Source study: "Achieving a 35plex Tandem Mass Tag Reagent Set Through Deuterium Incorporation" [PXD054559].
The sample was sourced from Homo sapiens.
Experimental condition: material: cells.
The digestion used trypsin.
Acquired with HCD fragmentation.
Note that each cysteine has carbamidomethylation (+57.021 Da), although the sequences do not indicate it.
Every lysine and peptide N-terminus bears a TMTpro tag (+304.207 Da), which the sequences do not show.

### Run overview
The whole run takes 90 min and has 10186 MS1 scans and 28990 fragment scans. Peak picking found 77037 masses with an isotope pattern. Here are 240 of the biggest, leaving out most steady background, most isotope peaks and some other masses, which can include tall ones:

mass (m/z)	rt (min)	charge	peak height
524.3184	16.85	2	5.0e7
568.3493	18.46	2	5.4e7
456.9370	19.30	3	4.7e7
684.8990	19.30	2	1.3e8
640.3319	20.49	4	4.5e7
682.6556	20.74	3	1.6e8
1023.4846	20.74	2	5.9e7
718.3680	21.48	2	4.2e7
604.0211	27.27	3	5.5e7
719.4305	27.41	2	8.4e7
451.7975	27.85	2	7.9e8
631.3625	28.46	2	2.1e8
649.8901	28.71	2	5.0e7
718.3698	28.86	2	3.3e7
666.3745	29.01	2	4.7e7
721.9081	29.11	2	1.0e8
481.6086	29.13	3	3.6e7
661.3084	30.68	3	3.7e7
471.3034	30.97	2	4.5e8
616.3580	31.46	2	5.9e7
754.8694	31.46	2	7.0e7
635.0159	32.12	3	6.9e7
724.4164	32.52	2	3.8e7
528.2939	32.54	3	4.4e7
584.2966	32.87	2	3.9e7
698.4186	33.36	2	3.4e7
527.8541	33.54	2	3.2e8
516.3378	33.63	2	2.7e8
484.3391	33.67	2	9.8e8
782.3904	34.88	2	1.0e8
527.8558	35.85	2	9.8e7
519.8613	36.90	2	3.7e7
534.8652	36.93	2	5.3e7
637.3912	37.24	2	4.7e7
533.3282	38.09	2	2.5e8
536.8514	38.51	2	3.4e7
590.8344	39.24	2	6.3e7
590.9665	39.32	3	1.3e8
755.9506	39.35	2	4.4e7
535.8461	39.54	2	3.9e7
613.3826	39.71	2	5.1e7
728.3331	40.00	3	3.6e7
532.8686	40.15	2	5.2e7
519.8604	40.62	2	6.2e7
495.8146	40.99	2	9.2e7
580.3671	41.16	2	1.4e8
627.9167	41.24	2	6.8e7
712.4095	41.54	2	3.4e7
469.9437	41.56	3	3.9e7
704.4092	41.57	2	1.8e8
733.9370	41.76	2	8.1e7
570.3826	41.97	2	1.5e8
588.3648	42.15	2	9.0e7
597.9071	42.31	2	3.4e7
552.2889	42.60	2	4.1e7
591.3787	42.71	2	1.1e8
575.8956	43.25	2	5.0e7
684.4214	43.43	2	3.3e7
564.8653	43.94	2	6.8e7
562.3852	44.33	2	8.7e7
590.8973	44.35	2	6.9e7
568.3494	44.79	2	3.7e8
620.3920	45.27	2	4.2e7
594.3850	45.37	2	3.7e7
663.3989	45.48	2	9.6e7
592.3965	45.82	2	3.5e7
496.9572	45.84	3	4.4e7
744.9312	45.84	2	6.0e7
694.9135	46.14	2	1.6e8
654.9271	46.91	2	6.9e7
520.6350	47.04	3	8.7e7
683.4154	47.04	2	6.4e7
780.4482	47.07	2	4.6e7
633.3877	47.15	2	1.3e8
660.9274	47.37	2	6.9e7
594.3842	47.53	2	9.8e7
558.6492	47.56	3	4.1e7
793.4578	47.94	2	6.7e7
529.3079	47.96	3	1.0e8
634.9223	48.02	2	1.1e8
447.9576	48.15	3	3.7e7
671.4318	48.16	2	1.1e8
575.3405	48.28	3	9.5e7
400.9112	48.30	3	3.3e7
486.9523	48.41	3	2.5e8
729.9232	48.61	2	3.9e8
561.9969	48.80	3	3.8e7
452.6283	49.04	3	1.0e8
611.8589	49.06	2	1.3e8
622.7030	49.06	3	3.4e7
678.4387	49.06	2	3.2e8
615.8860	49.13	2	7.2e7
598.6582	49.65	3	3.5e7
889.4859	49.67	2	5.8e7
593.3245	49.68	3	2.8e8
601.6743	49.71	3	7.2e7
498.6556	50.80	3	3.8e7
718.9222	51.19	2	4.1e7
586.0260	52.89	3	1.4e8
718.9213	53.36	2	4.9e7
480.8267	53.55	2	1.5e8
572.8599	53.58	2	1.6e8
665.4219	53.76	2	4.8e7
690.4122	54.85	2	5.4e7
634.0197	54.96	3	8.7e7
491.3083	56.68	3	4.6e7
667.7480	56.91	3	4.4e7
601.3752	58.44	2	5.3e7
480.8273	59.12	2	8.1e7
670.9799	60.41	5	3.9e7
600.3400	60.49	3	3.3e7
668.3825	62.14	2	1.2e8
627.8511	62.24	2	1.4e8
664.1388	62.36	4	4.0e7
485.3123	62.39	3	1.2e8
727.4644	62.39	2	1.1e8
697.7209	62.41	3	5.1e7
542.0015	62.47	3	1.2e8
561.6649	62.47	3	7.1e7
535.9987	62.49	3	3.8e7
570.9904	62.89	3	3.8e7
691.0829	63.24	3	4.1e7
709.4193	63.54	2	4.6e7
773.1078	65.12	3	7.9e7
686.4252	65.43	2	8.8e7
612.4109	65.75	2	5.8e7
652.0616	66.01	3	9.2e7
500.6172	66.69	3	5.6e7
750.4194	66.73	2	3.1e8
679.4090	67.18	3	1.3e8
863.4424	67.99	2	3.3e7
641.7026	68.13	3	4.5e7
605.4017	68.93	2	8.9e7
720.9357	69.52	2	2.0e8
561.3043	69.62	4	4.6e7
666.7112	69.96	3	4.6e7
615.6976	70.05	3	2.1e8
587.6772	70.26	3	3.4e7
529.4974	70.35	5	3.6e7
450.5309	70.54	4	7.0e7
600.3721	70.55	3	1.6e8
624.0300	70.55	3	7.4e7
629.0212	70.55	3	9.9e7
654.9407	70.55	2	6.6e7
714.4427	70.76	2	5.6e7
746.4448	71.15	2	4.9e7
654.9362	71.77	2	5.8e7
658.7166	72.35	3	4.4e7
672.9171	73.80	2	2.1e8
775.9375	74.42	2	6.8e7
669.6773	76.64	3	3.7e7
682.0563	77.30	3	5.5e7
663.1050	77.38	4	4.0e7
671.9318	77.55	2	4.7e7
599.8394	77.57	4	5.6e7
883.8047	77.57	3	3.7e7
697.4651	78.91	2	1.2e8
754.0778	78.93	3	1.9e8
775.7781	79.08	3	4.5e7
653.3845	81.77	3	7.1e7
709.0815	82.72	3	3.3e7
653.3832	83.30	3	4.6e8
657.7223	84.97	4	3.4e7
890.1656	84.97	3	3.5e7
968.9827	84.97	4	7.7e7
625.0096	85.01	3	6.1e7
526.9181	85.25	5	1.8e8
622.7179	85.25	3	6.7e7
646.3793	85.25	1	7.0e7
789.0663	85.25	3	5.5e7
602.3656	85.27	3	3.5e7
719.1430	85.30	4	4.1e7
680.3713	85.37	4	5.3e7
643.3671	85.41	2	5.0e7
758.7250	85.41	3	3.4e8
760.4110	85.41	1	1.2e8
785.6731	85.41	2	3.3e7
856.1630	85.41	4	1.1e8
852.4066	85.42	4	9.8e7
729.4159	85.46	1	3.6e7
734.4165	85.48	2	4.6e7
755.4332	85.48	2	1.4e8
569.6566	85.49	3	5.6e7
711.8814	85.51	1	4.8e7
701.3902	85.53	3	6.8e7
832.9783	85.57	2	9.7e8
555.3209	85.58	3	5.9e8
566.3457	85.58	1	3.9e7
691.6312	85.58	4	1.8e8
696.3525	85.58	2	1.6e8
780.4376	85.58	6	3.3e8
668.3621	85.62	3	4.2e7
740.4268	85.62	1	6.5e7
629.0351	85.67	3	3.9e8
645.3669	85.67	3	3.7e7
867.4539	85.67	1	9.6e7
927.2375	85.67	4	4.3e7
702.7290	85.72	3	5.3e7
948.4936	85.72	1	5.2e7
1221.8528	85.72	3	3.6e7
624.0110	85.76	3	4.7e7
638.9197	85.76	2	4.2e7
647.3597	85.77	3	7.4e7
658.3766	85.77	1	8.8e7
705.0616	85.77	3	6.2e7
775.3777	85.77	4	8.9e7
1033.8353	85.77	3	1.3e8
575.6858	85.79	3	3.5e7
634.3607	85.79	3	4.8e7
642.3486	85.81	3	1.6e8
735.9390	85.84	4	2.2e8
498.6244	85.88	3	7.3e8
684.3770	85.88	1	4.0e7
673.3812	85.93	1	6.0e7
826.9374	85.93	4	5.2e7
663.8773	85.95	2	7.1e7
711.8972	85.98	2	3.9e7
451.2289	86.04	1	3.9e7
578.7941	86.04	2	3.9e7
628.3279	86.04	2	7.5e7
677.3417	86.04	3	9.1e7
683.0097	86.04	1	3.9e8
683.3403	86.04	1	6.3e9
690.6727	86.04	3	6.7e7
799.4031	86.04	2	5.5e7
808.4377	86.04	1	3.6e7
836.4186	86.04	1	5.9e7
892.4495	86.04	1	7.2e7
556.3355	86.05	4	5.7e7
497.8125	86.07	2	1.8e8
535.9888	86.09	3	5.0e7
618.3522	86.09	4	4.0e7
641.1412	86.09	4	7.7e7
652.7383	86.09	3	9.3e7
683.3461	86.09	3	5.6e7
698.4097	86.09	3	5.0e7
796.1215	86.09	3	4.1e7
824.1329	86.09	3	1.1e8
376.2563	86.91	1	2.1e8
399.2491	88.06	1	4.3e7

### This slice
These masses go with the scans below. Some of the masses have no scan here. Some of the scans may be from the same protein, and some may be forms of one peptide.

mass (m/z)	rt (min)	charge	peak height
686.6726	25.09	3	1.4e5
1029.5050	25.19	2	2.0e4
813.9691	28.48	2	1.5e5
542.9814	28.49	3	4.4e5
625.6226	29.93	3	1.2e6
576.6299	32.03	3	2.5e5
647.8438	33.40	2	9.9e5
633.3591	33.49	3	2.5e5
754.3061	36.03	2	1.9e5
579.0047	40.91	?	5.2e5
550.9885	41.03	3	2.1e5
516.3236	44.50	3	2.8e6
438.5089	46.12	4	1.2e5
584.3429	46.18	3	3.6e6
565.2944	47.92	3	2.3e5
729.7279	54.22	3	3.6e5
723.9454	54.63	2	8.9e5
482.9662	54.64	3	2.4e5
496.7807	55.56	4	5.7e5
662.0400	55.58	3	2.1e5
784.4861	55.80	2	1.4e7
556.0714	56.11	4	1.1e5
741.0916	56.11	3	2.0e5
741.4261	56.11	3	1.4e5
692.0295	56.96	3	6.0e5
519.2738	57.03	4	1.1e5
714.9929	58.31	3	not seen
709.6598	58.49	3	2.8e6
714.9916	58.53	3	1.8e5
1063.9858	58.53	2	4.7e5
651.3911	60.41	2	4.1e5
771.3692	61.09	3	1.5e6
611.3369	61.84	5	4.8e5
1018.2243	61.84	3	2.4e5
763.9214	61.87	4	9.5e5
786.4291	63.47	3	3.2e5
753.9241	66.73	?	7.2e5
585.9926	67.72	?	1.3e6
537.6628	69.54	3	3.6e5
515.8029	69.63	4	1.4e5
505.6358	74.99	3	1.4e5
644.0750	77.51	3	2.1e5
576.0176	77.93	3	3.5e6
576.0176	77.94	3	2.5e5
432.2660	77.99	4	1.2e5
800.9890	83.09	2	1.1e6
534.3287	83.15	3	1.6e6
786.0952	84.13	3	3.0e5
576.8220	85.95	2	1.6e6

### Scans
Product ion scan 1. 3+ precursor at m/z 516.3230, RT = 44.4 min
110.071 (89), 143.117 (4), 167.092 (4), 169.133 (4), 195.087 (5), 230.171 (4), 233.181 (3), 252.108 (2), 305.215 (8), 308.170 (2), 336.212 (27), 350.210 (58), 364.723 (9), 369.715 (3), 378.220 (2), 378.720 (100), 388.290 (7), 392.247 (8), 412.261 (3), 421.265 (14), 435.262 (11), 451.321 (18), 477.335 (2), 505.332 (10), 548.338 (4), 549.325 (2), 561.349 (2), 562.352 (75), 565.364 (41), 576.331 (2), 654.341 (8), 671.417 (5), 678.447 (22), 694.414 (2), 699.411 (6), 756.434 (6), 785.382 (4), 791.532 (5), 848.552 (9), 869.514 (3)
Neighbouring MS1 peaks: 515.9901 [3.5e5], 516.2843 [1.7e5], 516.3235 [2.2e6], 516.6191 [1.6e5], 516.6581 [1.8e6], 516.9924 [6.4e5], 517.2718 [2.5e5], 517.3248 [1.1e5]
Potential peptides:
* SLGHGLINK (confidence 0.99)
Source protein: WD repeat-containing protein 36 (WDR36, Q8NI36)
Peak labels:
immonium H: 110.071
int GH-28: 167.092
int GH: 195.087
int GHG: 252.108
cleaved tag: 305.215
int LGH: 308.170
b_4(2+): 350.210
b_5-18(2+): 369.715
b_5(2+): 378.720
b_1: 392.247
b_6(2+): 435.262
y_1: 451.321
a_2: 477.335
b_2: 505.332
y_2-17: 548.338
b_3: 562.352
y_2: 565.364
a_4: 671.417
y_3: 678.447
b_4: 699.411
b_5: 756.434
y_4: 791.532
y_5: 848.552
b_6: 869.514

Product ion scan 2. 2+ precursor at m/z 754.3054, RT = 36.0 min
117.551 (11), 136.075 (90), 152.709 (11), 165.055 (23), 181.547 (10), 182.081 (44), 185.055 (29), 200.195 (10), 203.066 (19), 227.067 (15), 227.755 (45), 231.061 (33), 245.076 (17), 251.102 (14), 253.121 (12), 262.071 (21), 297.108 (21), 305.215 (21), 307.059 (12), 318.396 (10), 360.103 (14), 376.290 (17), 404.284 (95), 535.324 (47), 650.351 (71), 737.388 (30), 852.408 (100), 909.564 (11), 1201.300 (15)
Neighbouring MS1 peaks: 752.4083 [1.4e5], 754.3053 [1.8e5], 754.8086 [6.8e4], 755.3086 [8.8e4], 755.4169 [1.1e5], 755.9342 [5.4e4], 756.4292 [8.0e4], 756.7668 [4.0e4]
Potential peptides:
* VMDSDEDDDY (confidence 0.99)
Source protein: Programmed cell death protein 5 (PDCD5, O14737)
Peak labels:
immonium Y: 136.075
y_1: 182.081
int DS-18: 185.055
int DS: 203.066
int DE-18: 227.067
int DD: 231.061
int DE: 245.076
y_2: 297.108
cleaved tag: 305.215
int DED: 360.103
a_1: 376.290
b_1: 404.284
b_2: 535.324
b_3: 650.351
b_4: 737.388
b_5: 852.408

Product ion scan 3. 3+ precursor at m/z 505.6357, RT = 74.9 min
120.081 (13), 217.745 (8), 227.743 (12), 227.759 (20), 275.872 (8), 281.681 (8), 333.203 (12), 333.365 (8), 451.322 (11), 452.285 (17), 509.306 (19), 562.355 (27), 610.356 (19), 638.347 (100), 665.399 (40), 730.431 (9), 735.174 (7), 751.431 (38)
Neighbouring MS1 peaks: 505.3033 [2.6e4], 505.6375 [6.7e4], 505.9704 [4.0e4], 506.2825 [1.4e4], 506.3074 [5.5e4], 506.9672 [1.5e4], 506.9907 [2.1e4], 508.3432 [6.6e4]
Potential peptides: no confident match

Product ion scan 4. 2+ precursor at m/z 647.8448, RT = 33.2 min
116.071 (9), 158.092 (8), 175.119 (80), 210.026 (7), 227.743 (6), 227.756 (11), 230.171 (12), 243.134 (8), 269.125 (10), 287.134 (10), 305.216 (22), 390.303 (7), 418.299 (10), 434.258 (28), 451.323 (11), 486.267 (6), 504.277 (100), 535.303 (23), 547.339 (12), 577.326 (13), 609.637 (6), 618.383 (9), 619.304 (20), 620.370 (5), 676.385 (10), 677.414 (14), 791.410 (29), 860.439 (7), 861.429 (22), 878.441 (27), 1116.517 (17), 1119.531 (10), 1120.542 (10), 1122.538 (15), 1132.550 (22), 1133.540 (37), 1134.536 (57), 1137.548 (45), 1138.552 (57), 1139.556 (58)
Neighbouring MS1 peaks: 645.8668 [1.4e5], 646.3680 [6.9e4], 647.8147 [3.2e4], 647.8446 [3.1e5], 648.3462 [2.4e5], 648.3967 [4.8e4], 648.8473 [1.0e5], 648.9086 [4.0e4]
Potential peptides:
* ELEDSLER (confidence 0.99)
Source protein: Huntingtin-interacting protein 1 (HIP1, O00291)
Peak labels:
y_1-17: 158.092
y_1: 175.119
int LE: 243.134
y_2-17: 287.134
cleaved tag: 305.216
b_1: 434.258
y_4-18: 486.267
y_4: 504.277
b_2: 547.339
y_5: 619.304
b_3: 676.385
b_4: 791.410
y_7: 861.429
b_5: 878.441

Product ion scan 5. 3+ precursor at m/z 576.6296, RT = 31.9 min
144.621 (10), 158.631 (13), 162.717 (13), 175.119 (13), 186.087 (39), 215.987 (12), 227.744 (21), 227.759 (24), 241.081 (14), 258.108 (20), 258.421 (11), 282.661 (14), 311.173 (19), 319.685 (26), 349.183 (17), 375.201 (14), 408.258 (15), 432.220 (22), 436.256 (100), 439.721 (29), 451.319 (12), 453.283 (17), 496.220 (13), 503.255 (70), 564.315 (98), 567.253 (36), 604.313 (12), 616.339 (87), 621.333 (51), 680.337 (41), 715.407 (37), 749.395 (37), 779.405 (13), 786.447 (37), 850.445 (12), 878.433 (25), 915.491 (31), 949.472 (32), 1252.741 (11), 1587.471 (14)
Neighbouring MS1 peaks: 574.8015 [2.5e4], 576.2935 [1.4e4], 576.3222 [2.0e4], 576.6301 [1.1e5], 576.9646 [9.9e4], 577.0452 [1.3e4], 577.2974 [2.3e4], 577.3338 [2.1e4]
Potential peptides:
* MQGQEAVLAM[Oxidation]SSR (confidence 0.99)
Source protein: Splicing factor 3B subunit 3 (SF3B3, Q15393)
Peak labels:
y_1: 175.119
int QG: 186.087
int QE: 258.108
y_3: 349.183
a_1: 408.258
y_4-64: 432.220
b_1: 436.256
y_4: 496.220
y_5-64: 503.255
b_2: 564.315
y_5: 567.253
b_3-17: 604.313
y_6-64: 616.339
b_3: 621.333
y_6: 680.337
y_7-64: 715.407
b_4: 749.395
y_7: 779.405
y_8-64: 786.447
y_8: 850.445
b_5: 878.433
y_9-64: 915.491
b_6: 949.472

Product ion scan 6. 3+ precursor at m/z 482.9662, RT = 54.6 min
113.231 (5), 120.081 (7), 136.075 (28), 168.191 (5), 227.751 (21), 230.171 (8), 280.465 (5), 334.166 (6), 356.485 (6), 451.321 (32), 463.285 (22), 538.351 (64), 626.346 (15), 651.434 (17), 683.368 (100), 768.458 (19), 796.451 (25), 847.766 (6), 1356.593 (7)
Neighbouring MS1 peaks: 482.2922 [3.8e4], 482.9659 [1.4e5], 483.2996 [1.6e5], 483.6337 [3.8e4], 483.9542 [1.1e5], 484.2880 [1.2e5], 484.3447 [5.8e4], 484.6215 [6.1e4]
Potential peptides:
* GTYGILSK (confidence 0.99)
Source protein: Golgin subfamily A member 3 (GOLGA3, Q08378)
Peak labels:
immonium Y: 136.075
y_1: 451.321
b_2: 463.285
y_2: 538.351
b_3: 626.346
y_3: 651.434
b_4: 683.368
a_5: 768.458
b_5: 796.451

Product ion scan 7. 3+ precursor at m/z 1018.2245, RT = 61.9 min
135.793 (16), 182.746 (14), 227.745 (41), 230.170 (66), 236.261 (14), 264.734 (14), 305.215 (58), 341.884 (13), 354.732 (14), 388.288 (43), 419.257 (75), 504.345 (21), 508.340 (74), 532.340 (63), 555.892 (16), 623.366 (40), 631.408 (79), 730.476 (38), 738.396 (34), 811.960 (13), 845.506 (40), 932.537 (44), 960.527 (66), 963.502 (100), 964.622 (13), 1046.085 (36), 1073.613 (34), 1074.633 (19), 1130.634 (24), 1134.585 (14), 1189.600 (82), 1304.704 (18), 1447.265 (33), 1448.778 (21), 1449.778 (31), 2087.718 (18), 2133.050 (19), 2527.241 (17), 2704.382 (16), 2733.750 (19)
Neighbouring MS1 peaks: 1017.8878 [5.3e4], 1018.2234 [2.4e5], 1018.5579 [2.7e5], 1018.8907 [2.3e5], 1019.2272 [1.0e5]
Potential peptides:
* NIVVDDITEQKPEPQDDGK (confidence 0.99)
Source protein: Ribosomal biogenesis protein LAS1L (LAS1L, Q9Y4W2)
Peak labels:
cleaved tag: 305.215
b_1: 419.257
a_2: 504.345
y_2: 508.340
b_2: 532.340
y_3: 623.366
b_3: 631.408
b_4: 730.476
y_4: 738.396
b_5: 845.506
b_11(2+): 932.537
b_6: 960.527
y_6: 963.502
b_7: 1073.613
y_8: 1189.600

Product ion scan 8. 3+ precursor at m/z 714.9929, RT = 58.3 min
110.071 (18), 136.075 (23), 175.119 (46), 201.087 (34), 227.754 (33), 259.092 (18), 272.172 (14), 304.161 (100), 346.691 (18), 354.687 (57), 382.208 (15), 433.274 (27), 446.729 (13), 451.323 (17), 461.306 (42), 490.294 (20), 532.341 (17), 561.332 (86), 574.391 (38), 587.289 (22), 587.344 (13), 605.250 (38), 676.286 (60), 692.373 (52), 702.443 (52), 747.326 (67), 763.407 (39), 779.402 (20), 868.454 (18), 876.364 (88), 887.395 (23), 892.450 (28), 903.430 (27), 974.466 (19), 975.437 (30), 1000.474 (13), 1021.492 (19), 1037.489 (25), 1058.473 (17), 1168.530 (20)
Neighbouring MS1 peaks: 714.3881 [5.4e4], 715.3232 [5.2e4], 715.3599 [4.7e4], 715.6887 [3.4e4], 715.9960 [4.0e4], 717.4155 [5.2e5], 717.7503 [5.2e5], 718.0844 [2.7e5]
Potential peptides:
* QQMAEEM[Oxidation]VEAAGEDER (confidence 0.99)
Source protein: Splicing factor 3B subunit 3 (SF3B3, Q15393)
Peak labels:
y_1: 175.119
int AE: 201.087
int EE: 259.092
y_2: 304.161
b_1: 433.274
b_2: 561.332
y_5: 605.250
y_6: 676.286
b_3: 692.373
y_7: 747.326
b_4: 763.407
y_8: 876.364
b_5: 892.450
y_9: 975.437
b_6: 1021.492
y_10-64: 1058.473
b_7: 1168.530

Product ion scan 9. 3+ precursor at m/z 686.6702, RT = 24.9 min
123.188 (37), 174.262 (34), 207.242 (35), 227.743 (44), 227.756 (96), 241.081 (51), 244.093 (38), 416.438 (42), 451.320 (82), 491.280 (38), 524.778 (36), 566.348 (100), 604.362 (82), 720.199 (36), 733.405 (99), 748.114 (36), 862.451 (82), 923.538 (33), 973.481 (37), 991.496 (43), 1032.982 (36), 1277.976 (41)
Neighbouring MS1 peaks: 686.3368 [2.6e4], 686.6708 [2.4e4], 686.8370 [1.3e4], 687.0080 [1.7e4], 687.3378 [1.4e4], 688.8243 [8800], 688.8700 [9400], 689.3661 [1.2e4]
Potential peptides:
* EGIEEEDQEEDK (confidence 0.99)
Source protein: Ribosomal biogenesis protein LAS1L (LAS1L, Q9Y4W2)
Peak labels:
int DQ: 244.093
y_1: 451.320
b_2: 491.280
y_2: 566.348
b_3: 604.362
b_4: 733.405
b_5: 862.451
b_6-18: 973.481
b_6: 991.496

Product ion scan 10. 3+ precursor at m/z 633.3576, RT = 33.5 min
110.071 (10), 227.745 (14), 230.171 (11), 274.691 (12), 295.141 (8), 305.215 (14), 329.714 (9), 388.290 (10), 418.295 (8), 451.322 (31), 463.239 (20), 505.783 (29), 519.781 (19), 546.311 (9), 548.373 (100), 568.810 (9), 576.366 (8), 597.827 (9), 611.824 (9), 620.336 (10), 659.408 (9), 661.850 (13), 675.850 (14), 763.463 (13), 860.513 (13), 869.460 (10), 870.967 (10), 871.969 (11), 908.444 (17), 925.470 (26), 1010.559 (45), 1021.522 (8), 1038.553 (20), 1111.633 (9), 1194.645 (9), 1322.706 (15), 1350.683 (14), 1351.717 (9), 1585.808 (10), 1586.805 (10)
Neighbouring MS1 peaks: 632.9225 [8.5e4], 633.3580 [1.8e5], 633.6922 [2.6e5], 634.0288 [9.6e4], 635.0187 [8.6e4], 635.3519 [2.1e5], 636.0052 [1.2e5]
Potential peptides:
* RDEYGLPSQPK (confidence 0.99)
Source protein: 5'-3' exoribonuclease 1 (XRN1, Q8IZH2)
Peak labels:
y_2(2+): 274.691
cleaved tag: 305.215
y_1: 451.322
b_5(2+): 463.239
b_6(2+): 519.781
y_2: 548.373
b_8(2+): 611.824
y_3-17: 659.408
b_9(2+): 675.850
y_4: 763.463
y_5: 860.513
b_5-17: 908.444
b_5: 925.470
a_6: 1010.559
b_6-17: 1021.522
b_6: 1038.553
a_9: 1322.706
b_9: 1350.683

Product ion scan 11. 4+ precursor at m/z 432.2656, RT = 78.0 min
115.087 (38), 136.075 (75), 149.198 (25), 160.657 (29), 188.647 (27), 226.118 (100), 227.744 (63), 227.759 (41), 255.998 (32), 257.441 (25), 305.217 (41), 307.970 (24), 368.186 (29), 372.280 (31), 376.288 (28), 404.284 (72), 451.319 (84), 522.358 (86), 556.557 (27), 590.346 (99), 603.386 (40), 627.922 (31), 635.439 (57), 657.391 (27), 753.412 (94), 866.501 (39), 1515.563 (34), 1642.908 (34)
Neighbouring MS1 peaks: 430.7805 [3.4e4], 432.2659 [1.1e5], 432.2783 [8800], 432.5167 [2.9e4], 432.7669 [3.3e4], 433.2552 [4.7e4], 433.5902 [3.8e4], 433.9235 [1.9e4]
Potential peptides:
* VADYIPQLAK (confidence 0.99)
Source protein: Isoform 3 of Glutaminase kidney isoform, mitochondrial (GLS, O94925-3) (or a close relative)
Peak labels:
immonium Y: 136.075
int PQ: 226.118
cleaved tag: 305.217
a_1: 376.288
b_1: 404.284
y_1: 451.319
y_2: 522.358
b_3: 590.346
y_3: 635.439
b_4: 753.412
b_5: 866.501

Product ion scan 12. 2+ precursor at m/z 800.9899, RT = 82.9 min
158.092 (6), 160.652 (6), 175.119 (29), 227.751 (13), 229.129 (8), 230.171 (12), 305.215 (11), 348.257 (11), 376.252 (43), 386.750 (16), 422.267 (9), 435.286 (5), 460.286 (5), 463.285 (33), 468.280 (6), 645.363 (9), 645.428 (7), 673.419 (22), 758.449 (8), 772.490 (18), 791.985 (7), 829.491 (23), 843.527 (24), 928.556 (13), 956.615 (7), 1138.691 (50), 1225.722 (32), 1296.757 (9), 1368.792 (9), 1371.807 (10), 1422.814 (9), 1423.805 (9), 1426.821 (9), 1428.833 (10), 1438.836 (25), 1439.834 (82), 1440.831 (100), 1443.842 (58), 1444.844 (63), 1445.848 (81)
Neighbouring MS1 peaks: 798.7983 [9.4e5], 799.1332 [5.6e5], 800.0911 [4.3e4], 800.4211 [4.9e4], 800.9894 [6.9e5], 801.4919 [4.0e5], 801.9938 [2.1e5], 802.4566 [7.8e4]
Potential peptides:
* ASPLVAIGQTLAR (confidence 0.99)
Source protein: Ribosome biogenesis protein SLX9 homolog (SLX9, Q9NSI2)
Peak labels:
y_1-17: 158.092
y_1: 175.119
y_2-17: 229.129
cleaved tag: 305.215
a_1: 348.257
b_1: 376.252
a_2: 435.286
y_4: 460.286
b_2: 463.285
y_6: 645.363
a_4: 645.428
b_4: 673.419
y_7: 758.449
b_5: 772.490
prec-18(2+): 791.985
y_8: 829.491
b_6: 843.527
y_9: 928.556
b_7: 956.615
y_11: 1138.691
y_12: 1225.722

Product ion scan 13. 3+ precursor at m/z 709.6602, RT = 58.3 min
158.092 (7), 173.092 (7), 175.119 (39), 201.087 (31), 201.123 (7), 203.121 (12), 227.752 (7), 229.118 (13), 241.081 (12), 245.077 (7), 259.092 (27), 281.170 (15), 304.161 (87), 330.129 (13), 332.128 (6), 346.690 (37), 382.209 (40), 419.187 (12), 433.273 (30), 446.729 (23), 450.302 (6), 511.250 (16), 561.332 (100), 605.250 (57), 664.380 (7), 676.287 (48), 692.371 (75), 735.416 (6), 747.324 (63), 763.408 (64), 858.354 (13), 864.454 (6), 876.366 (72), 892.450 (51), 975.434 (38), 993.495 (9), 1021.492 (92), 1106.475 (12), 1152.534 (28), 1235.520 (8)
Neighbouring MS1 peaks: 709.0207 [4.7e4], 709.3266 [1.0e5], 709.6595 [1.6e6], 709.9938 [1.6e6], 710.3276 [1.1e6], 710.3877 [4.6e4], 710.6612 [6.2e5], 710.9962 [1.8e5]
Compared with scan 8, the neutral mass is about 16.00 Da lighter. The peaks in common include that scan's b_6, y_1, y_2, y_5, y_6, y_7, y_8 and y_9. Moved by the same mass: scan 8's b_7 to 1152.534.
Potential peptides:
* QQMAEEMVEAAGEDER (confidence 0.99)
Source protein: Splicing factor 3B subunit 3 (SF3B3, Q15393)
Peak labels:
y_1-17: 158.092
int AE-28: 173.092
y_1: 175.119
int AE: 201.087
int VE-28: 201.123
int VE: 229.118
int EE-18: 241.081
int ED: 245.077
int EE: 259.092
y_2: 304.161
int AEE: 330.129
int MAE: 332.128
y_3: 419.187
b_1: 433.273
b_2: 561.332
y_5: 605.250
a_3: 664.380
y_6: 676.287
b_3: 692.371
a_4: 735.416
y_7: 747.324
b_4: 763.408
y_8-18: 858.354
a_5: 864.454
y_8: 876.366
b_5: 892.450
y_9: 975.434
a_6: 993.495
b_6: 1021.492
y_10: 1106.475
b_7: 1152.534
y_11: 1235.520

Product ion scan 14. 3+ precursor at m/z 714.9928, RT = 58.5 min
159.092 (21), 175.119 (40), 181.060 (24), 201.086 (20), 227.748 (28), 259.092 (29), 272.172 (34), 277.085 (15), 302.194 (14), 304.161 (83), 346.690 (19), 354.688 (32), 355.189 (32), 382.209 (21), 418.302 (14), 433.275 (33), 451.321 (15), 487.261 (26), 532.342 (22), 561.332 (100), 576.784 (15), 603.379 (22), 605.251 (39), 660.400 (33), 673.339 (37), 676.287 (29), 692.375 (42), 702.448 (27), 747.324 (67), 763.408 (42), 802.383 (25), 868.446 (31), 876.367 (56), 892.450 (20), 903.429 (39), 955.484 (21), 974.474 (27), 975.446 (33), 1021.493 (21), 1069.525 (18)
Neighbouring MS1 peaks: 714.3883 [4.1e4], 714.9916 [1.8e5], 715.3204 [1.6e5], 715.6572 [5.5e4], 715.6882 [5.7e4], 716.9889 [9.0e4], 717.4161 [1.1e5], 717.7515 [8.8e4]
Same precursor as scan 8 and at about the same time. Recurring here: that scan's b_6, y_1, y_2, y_5, y_6, y_7, y_8 and y_9.
Potential peptides:
* QQMAEEM[Oxidation]VEAAGEDER (confidence 0.99)
Source protein: Splicing factor 3B subunit 3 (SF3B3, Q15393)
Peak labels:
y_1: 175.119
int AE: 201.086
int EE: 259.092
int EM[Oxidation]: 277.085
y_2: 304.161
b_1: 433.275
b_2: 561.332
y_5: 605.251
y_6: 676.287
b_3: 692.375
y_7: 747.324
b_4: 763.408
y_8: 876.367
b_5: 892.450
y_9: 975.446
b_6: 1021.493

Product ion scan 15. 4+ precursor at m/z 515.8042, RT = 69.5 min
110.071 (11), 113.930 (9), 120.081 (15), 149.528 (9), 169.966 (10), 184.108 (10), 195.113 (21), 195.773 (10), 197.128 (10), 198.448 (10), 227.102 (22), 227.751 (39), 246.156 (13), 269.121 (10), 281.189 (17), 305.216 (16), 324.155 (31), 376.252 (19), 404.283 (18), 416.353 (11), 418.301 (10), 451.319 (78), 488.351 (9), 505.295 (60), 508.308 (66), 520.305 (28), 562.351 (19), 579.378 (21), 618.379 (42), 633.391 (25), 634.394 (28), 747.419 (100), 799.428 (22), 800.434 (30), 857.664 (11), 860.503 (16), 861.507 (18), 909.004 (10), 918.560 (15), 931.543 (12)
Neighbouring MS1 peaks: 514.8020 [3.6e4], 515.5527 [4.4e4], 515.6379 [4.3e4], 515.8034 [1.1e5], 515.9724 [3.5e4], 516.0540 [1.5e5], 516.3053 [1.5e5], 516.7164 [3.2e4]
Potential peptides:
* AELEIANPPELQK (confidence 0.99)
Source protein: Lysine-specific demethylase 3A (KDM3A, Q9Y4C1)
Peak labels:
int PP: 195.113
int PE: 227.102
cleaved tag: 305.216
int PPE: 324.155
b_1: 376.252
y_1: 451.319
b_2: 505.295
y_6(2+): 508.308
y_2-17: 562.351
y_2: 579.378
b_3: 618.379
b_4: 747.419
b_5: 860.503
y_5: 918.560
b_6: 931.543

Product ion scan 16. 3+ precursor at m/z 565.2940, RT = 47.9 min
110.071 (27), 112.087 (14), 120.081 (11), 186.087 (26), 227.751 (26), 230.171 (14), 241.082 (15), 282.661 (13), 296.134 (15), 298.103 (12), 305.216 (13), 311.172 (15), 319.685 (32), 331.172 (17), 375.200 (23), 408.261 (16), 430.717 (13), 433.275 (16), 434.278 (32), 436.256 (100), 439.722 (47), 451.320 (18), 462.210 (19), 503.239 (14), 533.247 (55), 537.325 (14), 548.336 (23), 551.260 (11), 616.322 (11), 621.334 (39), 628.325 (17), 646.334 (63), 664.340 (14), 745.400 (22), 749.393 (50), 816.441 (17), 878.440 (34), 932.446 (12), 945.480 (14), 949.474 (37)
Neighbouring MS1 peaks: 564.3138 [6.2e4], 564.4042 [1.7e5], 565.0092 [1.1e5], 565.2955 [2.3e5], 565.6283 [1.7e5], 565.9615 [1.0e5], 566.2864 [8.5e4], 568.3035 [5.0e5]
Potential peptides: none found

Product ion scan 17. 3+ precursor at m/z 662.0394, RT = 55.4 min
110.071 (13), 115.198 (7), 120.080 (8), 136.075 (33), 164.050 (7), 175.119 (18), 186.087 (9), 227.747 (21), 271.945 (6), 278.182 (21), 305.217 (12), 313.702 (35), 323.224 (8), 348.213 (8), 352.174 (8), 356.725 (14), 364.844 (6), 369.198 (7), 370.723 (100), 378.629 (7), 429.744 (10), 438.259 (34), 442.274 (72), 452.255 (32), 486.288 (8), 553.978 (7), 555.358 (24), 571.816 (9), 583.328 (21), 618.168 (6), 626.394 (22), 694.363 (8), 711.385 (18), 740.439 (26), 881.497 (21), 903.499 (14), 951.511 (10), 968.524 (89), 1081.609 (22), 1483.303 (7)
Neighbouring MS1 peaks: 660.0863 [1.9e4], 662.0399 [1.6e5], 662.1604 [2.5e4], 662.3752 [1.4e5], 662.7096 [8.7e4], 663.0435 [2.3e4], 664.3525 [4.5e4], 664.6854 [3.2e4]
Potential peptides:
* HIANYISGIQTIGHR (confidence 0.99)
Source protein: Splicing factor 3B subunit 3 (SF3B3, Q15393)
Peak labels:
immonium H: 110.071
immonium Y: 136.075
y_1: 175.119
int AN: 186.087
b_2(2+): 278.182
cleaved tag: 305.217
b_3(2+): 313.702
y_3-17: 352.174
y_3: 369.198
b_4(2+): 370.723
b_1: 442.274
b_5(2+): 452.255
b_2: 555.358
b_8-18(2+): 571.816
y_5: 583.328
b_3: 626.394
y_6-17: 694.363
y_6: 711.385
b_4: 740.439
y_8: 881.497
b_5: 903.499
y_9-17: 951.511
y_9: 968.524
y_10: 1081.609

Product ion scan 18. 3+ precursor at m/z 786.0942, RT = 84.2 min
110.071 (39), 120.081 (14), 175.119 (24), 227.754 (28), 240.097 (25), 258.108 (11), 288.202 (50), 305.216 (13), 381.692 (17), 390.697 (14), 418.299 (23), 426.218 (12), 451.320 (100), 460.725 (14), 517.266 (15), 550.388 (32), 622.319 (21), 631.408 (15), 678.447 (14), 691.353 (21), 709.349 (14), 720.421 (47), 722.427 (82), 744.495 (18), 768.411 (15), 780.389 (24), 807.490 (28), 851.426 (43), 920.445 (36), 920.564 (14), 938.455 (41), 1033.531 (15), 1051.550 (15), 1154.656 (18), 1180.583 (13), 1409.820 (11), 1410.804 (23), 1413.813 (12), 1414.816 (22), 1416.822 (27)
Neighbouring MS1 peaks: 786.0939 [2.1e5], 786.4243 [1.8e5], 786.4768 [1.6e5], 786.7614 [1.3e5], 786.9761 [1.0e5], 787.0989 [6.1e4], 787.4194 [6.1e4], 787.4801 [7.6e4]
Potential peptides:
* MADSAASLEQQLEQVK (confidence 0.99)
Source protein: Golgin subfamily A member 3 (GOLGA3, Q08378)
Peak labels:
int EQ-18: 240.097
int EQ: 258.108
cleaved tag: 305.216
y_1: 451.320
y_2: 550.388
b_3: 622.319
y_3: 678.447
b_4: 709.349
b_5: 780.389
y_4: 807.490
b_6: 851.426
b_7-18: 920.445
b_7: 938.455
b_8-18: 1033.531
b_8: 1051.550
b_9: 1180.583

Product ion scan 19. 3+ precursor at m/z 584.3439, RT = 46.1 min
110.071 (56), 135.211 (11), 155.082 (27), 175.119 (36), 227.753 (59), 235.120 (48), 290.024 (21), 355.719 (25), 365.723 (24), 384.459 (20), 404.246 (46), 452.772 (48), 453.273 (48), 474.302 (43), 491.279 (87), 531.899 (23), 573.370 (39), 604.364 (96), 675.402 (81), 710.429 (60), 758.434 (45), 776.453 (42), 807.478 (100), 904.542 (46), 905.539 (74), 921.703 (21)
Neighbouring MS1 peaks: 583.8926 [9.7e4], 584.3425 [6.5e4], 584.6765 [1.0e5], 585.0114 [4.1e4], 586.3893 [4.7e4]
Potential peptides:
* ADLATAPPHVTVVR (confidence 0.99)
Source protein: Leucine-rich repeat-containing protein 47 (LRRC47, Q8N1G4)
Peak labels:
immonium H: 110.071
y_1: 175.119
int PH: 235.120
y_6(2+): 355.719
y_7(2+): 404.246
y_8(2+): 452.772
y_8(2+) 13C: 453.273
y_4: 474.302
b_2: 491.279
y_5: 573.370
b_3: 604.364
b_4: 675.402
y_6: 710.429
b_5-18: 758.434
b_5: 776.453
y_7: 807.478
y_8: 904.542

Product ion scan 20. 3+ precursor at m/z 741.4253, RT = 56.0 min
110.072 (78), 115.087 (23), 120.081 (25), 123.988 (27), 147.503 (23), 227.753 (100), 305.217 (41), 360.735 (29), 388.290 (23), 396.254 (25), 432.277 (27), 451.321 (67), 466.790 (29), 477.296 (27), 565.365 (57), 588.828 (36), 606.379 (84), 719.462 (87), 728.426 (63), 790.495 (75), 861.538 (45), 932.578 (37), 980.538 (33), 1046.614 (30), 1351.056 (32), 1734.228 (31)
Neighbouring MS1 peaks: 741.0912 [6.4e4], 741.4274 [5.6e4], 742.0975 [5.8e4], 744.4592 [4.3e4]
Potential peptides:
* TSIIAAANPVGGHYNK isolated at M+1 (confidence 0.99)
Source protein: DNA helicase MCM8 (MCM8, Q9UJA3)
Peak labels:
immonium H: 110.072
cleaved tag: 305.217
y_1: 451.321
y_2: 565.365
b_3: 606.379
b_4: 719.462
y_3: 728.426
b_5: 790.495
b_6: 861.538
b_7: 932.578
b_8: 1046.614

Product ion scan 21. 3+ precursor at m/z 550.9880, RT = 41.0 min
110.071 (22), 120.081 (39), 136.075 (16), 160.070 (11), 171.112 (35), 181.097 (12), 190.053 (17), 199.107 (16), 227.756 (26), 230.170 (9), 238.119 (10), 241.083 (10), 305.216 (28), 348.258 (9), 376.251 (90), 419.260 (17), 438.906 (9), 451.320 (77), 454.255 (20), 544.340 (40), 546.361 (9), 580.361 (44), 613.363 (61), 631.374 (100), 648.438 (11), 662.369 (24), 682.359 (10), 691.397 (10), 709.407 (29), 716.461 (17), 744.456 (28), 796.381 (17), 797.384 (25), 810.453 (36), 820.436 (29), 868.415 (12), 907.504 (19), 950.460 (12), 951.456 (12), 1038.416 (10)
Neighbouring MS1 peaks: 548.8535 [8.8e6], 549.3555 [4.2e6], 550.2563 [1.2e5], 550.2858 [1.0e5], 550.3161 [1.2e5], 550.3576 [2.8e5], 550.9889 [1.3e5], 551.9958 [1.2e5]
Potential peptides:
* APASLPTEEK (confidence 0.99)
Source protein: Histone-lysine N-methyltransferase, H3 lysine-36 specific (NSD1, Q96L73)
Peak labels:
int PT-28: 171.112
int PT-18: 181.097
int PT: 199.107
cleaved tag: 305.216
a_1: 348.258
b_1: 376.251
y_1: 451.320
y_5(2+): 454.255
b_3: 544.340
y_2: 580.361
b_4-18: 613.363
b_4: 631.374
y_3-18: 691.397
y_3: 709.407
a_5: 716.461
b_5: 744.456
y_4: 810.453
y_5: 907.504

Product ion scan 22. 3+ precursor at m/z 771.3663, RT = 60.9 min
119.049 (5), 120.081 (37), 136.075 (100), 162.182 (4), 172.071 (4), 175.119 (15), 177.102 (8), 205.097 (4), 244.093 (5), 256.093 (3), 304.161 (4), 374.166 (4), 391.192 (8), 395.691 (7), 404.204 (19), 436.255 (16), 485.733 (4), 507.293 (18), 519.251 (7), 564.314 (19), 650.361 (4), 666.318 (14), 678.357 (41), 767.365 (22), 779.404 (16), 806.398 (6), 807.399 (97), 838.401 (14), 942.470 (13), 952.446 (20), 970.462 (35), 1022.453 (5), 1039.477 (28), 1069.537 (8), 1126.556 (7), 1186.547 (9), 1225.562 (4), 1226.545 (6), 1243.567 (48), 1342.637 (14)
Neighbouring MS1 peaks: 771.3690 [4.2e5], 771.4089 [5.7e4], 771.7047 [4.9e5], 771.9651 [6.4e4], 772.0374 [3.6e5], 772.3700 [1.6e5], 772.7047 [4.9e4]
Potential peptides:
* MAGNEYVGFSNATFQSER (confidence 0.99)
Source protein: Isoform 3 of Glutaminase kidney isoform, mitochondrial (GLS, O94925-3) (or a close relative)
Peak labels:
immonium F: 120.081
immonium Y: 136.075
int GN: 172.071
y_1: 175.119
int GF-28: 177.102
int GF: 205.097
int NE: 244.093
y_2: 304.161
y_3-17: 374.166
y_3: 391.192
b_1: 436.255
b_2: 507.293
y_4: 519.251
b_3: 564.314
a_4: 650.361
y_5: 666.318
b_4: 678.357
y_6: 767.365
a_5: 779.404
b_5: 807.399
y_7: 838.401
a_6: 942.470
y_8: 952.446
b_6: 970.462
y_9-17: 1022.453
y_9: 1039.477
b_7: 1069.537
b_8: 1126.556
y_10: 1186.547
y_11-18: 1225.562
y_11-17: 1226.545
y_11: 1243.567
y_12: 1342.637

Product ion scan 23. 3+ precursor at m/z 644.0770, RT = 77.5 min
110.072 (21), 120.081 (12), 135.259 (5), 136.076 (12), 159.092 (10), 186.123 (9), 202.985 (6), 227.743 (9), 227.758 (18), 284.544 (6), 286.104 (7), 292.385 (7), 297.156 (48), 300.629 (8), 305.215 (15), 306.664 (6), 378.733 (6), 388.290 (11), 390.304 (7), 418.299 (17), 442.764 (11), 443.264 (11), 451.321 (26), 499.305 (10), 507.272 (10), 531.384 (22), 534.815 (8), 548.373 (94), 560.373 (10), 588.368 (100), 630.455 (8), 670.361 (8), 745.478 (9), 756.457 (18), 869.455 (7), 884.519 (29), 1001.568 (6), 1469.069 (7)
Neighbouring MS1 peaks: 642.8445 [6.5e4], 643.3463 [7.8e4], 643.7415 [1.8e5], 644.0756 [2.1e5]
Potential peptides:
* SPVPAQIAITVPK isolated at M+1 (confidence 0.85)
Source protein: Eukaryotic translation initiation factor 4 gamma 3 (EIF4G3, O43432)
Peak labels:
int PAQ: 297.156
cleaved tag: 305.215
y_1: 451.321
y_2: 548.373
a_3: 560.373
b_3: 588.368
b_5: 756.457
b_6: 884.519

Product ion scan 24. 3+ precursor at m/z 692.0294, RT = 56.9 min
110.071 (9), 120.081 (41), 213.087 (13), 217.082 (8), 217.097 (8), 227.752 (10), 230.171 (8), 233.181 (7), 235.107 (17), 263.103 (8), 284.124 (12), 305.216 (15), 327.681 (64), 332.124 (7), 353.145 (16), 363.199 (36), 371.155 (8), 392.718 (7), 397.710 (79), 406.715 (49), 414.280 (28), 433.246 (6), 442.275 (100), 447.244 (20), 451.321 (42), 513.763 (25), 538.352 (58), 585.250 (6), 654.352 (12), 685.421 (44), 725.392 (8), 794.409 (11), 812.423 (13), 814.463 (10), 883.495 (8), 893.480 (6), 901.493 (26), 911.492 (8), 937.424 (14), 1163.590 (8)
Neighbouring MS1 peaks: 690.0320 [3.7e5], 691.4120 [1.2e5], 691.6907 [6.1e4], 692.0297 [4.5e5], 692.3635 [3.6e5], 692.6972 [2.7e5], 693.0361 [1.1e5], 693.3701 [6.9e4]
Potential peptides:
* HPDASVN[Deamidated]FSEFSK (confidence 0.99)
Source protein: High mobility group protein B1 (HMGB1, P09429)
Peak labels:
immonium H: 110.071
immonium F: 120.081
int PD: 213.087
int SE: 217.082
int FS-18: 217.097
int FS: 235.107
int N[Deamidated]F: 263.103
int PDA: 284.124
cleaved tag: 305.216
b_3(2+): 327.681
b_4(2+): 363.199
int PDAS: 371.155
b_5-18(2+): 397.710
b_5(2+): 406.715
a_1: 414.280
b_1: 442.275
b_6-18(2+): 447.244
y_1: 451.321
b_7(2+): 513.763
y_2: 538.352
int PDASVN[Deamidated]: 585.250
b_3: 654.352
y_3: 685.421
b_4: 725.392
b_5-18: 794.409
b_5: 812.423
y_4: 814.463
a_6: 883.495
b_6-18: 893.480
y_5: 901.493
b_6: 911.492
y_7: 1163.590

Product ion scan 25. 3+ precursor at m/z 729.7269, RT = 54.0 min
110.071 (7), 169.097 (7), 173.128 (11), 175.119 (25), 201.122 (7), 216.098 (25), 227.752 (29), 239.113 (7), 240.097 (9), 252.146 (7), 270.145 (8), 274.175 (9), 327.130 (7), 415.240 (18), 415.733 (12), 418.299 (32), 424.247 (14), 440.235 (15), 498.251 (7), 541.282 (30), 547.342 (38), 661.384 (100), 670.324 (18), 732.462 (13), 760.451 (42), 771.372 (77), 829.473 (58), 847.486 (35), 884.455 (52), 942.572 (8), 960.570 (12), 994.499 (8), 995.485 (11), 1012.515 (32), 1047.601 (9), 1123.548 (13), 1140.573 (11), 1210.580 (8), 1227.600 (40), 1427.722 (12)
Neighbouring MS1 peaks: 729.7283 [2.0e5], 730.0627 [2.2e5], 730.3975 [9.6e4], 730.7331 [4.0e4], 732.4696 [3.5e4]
Potential peptides:
* LENVSLSQQLTETQHR (confidence 0.99)
Source protein: Golgin subfamily A member 3 (GOLGA3, Q08378)
Peak labels:
immonium H: 110.071
int SL-28: 173.128
y_1: 175.119
int SL: 201.122
int SQ: 216.098
b_1: 418.299
y_3: 440.235
y_8-17(2+): 498.251
y_4: 541.282
b_2: 547.342
b_3: 661.384
y_5: 670.324
b_4: 760.451
y_6: 771.372
b_5-18: 829.473
b_5: 847.486
y_7: 884.455
b_6: 960.570
y_8-18: 994.499
y_8-17: 995.485
y_8: 1012.515
b_7: 1047.601
y_9-17: 1123.548
y_9: 1140.573
y_10-17: 1210.580
y_10: 1227.600
y_12: 1427.722

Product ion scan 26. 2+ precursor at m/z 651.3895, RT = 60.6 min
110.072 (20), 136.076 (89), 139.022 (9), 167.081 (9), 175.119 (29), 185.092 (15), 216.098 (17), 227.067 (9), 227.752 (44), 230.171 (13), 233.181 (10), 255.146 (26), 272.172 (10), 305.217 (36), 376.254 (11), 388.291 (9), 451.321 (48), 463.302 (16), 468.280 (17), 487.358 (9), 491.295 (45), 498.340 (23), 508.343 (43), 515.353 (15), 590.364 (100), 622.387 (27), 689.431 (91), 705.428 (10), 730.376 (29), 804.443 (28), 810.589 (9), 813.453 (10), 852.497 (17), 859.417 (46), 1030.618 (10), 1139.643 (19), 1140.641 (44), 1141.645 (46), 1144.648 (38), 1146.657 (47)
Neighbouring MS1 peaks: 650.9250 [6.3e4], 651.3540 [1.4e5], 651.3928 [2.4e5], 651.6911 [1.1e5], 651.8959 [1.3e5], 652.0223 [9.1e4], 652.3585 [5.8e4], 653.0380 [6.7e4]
Potential peptides:
* AIGEELLPR (confidence 0.90)
Source protein: Huntingtin-interacting protein 1 (HIP1, O00291)
Peak labels:
y_1: 175.119
y_2-17: 255.146
y_2: 272.172
cleaved tag: 305.217
b_1: 376.254
y_4: 498.340
b_5: 804.443
y_7: 813.453
b_7: 1030.618

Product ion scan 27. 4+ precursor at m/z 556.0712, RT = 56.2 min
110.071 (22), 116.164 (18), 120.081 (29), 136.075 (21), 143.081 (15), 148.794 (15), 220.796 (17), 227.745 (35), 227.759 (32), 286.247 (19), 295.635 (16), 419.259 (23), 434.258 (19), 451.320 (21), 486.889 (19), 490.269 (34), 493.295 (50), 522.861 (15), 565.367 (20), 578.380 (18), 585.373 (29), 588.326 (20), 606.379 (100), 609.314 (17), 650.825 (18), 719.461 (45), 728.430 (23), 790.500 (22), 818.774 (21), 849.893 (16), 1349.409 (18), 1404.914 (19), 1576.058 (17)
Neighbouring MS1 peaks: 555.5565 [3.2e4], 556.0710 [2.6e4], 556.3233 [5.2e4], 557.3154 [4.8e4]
Potential peptides:
* TSIIAAANPVGGHYNK (confidence 0.99)
Source protein: DNA helicase MCM8 (MCM8, Q9UJA3)
Peak labels:
immonium H: 110.071
immonium Y: 136.075
int AA: 143.081
y_1: 451.320
y_6(2+): 490.269
b_2: 493.295
y_2: 565.367
a_3: 578.380
y_8(2+): 588.326
b_3: 606.379
b_4: 719.461
y_3: 728.430
b_5: 790.500

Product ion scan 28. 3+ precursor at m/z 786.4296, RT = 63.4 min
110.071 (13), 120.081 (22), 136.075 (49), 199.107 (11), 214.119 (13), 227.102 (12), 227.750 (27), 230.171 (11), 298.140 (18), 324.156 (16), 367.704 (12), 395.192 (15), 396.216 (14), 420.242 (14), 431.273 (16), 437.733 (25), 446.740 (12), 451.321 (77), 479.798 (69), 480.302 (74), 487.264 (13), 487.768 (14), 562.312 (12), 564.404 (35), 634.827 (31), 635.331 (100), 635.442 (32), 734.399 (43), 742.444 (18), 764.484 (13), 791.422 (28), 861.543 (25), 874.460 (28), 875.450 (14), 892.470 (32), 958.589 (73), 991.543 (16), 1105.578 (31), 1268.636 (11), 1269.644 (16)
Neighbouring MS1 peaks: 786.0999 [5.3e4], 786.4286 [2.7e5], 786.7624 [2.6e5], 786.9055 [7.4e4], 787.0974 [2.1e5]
Potential peptides:
* DSQVGTVNYMPPEAIK (confidence 0.99)
Source protein: Dual specificity protein kinase TTK (TTK, P33981)
Peak labels:
immonium Y: 136.075
int PE-28: 199.107
int VN: 214.119
int PE: 227.102
int PEA: 298.140
int PPE: 324.156
int PPEA: 395.192
b_1: 420.242
y_5(2+): 431.273
y_1: 451.321
y_6(2+): 479.798
y_6(2+) 13C: 480.302
y_2: 564.404
b_3: 635.331
y_3: 635.442
b_4: 734.399
y_4: 764.484
b_5: 791.422
y_5: 861.543
b_6-18: 874.460
b_6-17: 875.450
b_6: 892.470
y_6: 958.589
b_7: 991.543
b_8: 1105.578
b_9: 1268.636
b_9 13C: 1269.644

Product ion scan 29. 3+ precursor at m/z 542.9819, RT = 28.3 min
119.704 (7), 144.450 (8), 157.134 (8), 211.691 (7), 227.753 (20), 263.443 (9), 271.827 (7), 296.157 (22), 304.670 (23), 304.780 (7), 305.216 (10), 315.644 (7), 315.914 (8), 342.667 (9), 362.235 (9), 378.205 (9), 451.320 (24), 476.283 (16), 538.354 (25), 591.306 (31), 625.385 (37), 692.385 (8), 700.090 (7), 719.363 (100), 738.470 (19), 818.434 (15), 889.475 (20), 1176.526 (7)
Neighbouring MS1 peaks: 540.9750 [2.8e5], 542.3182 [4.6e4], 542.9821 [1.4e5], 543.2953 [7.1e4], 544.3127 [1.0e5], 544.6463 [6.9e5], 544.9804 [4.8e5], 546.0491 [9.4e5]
Potential peptides:
* GNDQVAISSK (confidence 0.99)
Source protein: General transcription and DNA repair factor IIH helicase subunit XPD (ERCC2, P18074)
Peak labels:
cleaved tag: 305.216
b_1: 362.235
y_1: 451.320
b_2: 476.283
y_2: 538.354
b_3: 591.306
y_3: 625.385
b_4: 719.363
y_4: 738.470
b_5: 818.434
b_6: 889.475

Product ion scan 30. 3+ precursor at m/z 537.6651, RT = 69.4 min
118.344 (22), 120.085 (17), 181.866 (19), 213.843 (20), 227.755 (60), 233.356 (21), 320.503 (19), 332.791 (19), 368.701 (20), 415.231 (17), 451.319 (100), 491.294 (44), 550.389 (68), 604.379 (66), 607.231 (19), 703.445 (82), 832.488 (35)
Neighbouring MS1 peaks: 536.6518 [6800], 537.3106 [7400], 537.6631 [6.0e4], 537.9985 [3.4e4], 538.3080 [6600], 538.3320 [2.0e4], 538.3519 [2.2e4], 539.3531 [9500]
Potential peptides:
* WLVETQVK (confidence 0.99)
Source protein: Protein PIMREG (PIMREG, Q9BSJ6)
Peak labels:
y_1: 451.319
b_1: 491.294
y_2: 550.389
b_2: 604.379
b_3: 703.445
b_4: 832.488

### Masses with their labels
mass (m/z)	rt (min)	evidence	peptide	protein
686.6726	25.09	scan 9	EGIEEEDQEEDK	LAS1L
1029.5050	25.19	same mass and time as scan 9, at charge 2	EGIEEEDQEEDK	LAS1L
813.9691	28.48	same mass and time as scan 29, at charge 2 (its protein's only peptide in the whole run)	GNDQVAISSK	ERCC2 (rests on one peptide)
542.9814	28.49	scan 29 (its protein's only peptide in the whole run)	GNDQVAISSK	ERCC2 (rests on one peptide)
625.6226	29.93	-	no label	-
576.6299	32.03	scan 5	MQGQEAVLAM[Oxidation]SSR	SF3B3
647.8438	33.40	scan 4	ELEDSLER	HIP1
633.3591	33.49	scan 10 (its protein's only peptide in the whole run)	RDEYGLPSQPK	XRN1 (rests on one peptide)
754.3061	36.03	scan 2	VMDSDEDDDY	PDCD5
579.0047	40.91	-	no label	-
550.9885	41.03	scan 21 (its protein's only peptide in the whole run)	APASLPTEEK	NSD1 (rests on one peptide)
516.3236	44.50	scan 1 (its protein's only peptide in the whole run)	SLGHGLINK	WDR36 (rests on one peptide)
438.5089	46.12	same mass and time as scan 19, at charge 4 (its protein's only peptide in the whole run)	ADLATAPPHVTVVR	LRRC47 (rests on one peptide)
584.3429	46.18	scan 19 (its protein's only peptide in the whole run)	ADLATAPPHVTVVR	LRRC47 (rests on one peptide)
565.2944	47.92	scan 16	no label	-
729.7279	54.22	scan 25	LENVSLSQQLTETQHR	GOLGA3
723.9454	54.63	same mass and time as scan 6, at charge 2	GTYGILSK	GOLGA3
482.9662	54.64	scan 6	GTYGILSK	GOLGA3
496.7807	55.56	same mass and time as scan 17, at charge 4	HIANYISGIQTIGHR	SF3B3
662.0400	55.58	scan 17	HIANYISGIQTIGHR	SF3B3
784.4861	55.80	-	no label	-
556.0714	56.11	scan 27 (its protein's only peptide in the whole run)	TSIIAAANPVGGHYNK	MCM8 (rests on one peptide)
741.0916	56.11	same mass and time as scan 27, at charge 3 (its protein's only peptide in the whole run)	TSIIAAANPVGGHYNK	MCM8 (rests on one peptide)
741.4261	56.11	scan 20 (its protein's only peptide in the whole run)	TSIIAAANPVGGHYNK isolated at M+1	MCM8 (rests on one peptide)
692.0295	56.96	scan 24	HPDASVN[Deamidated]FSEFSK	HMGB1
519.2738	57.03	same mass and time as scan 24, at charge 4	HPDASVN[Deamidated]FSEFSK	HMGB1
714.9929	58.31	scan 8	QQMAEEM[Oxidation]VEAAGEDER	SF3B3
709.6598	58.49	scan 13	QQMAEEMVEAAGEDER	SF3B3
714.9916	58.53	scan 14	QQMAEEM[Oxidation]VEAAGEDER	SF3B3
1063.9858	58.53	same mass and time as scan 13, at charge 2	QQMAEEMVEAAGEDER	SF3B3
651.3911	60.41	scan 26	AIGEELLPR	HIP1
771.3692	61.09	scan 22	MAGNEYVGFSNATFQSER	GLS (or a close relative)
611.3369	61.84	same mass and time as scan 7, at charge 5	NIVVDDITEQKPEPQDDGK	LAS1L
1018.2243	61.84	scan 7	NIVVDDITEQKPEPQDDGK	LAS1L
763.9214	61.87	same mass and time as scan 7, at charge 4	NIVVDDITEQKPEPQDDGK	LAS1L
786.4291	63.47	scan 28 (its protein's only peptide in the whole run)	DSQVGTVNYMPPEAIK	TTK (rests on one peptide)
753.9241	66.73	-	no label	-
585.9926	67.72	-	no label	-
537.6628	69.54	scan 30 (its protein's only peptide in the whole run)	WLVETQVK	PIMREG (rests on one peptide)
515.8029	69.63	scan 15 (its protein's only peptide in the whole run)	AELEIANPPELQK	KDM3A (rests on one peptide)
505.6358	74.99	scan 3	no label	-
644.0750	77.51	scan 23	SPVPAQIAITVPK isolated at M+1	EIF4G3
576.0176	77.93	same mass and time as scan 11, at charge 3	VADYIPQLAK	GLS (or a close relative)
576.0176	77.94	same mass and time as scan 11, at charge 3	VADYIPQLAK	GLS (or a close relative)
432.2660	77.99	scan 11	VADYIPQLAK	GLS (or a close relative)
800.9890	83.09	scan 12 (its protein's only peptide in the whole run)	ASPLVAIGQTLAR	SLX9 (rests on one peptide)
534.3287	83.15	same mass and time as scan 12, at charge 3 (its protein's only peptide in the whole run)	ASPLVAIGQTLAR	SLX9 (rests on one peptide)
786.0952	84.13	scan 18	MADSAASLEQQLEQVK	GOLGA3
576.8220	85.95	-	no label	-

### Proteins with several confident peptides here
- Scans 4 and 26: 2 peptides of Huntingtin-interacting protein 1 (HIP1, O00291). These scans cover residues 512-519 and 762-770 of its 1037 residues.
- Scans 5, 8, 13, 14 and 17: 3 peptides of Splicing factor 3B subunit 3 (SF3B3, Q15393). These scans cover residues 706-718, 817-832 and 985-999 of its 1217 residues.
- Scans 6, 18 and 25: 3 peptides of Golgin subfamily A member 3 (GOLGA3, Q08378). These scans cover residues 327-334, 615-630 and 687-702 of its 1498 residues.
- Scans 7 and 9: 2 peptides of Ribosomal biogenesis protein LAS1L (LAS1L, Q9Y4W2). These scans cover residues 204-234 of its 734 residues.
- Scans 11 and 22: 2 peptides of Isoform 3 of Glutaminase kidney isoform, mitochondrial (GLS, O94925-3). These scans cover residues 246-255 and 365-382 of its 598 residues. Each could also come from a close relative.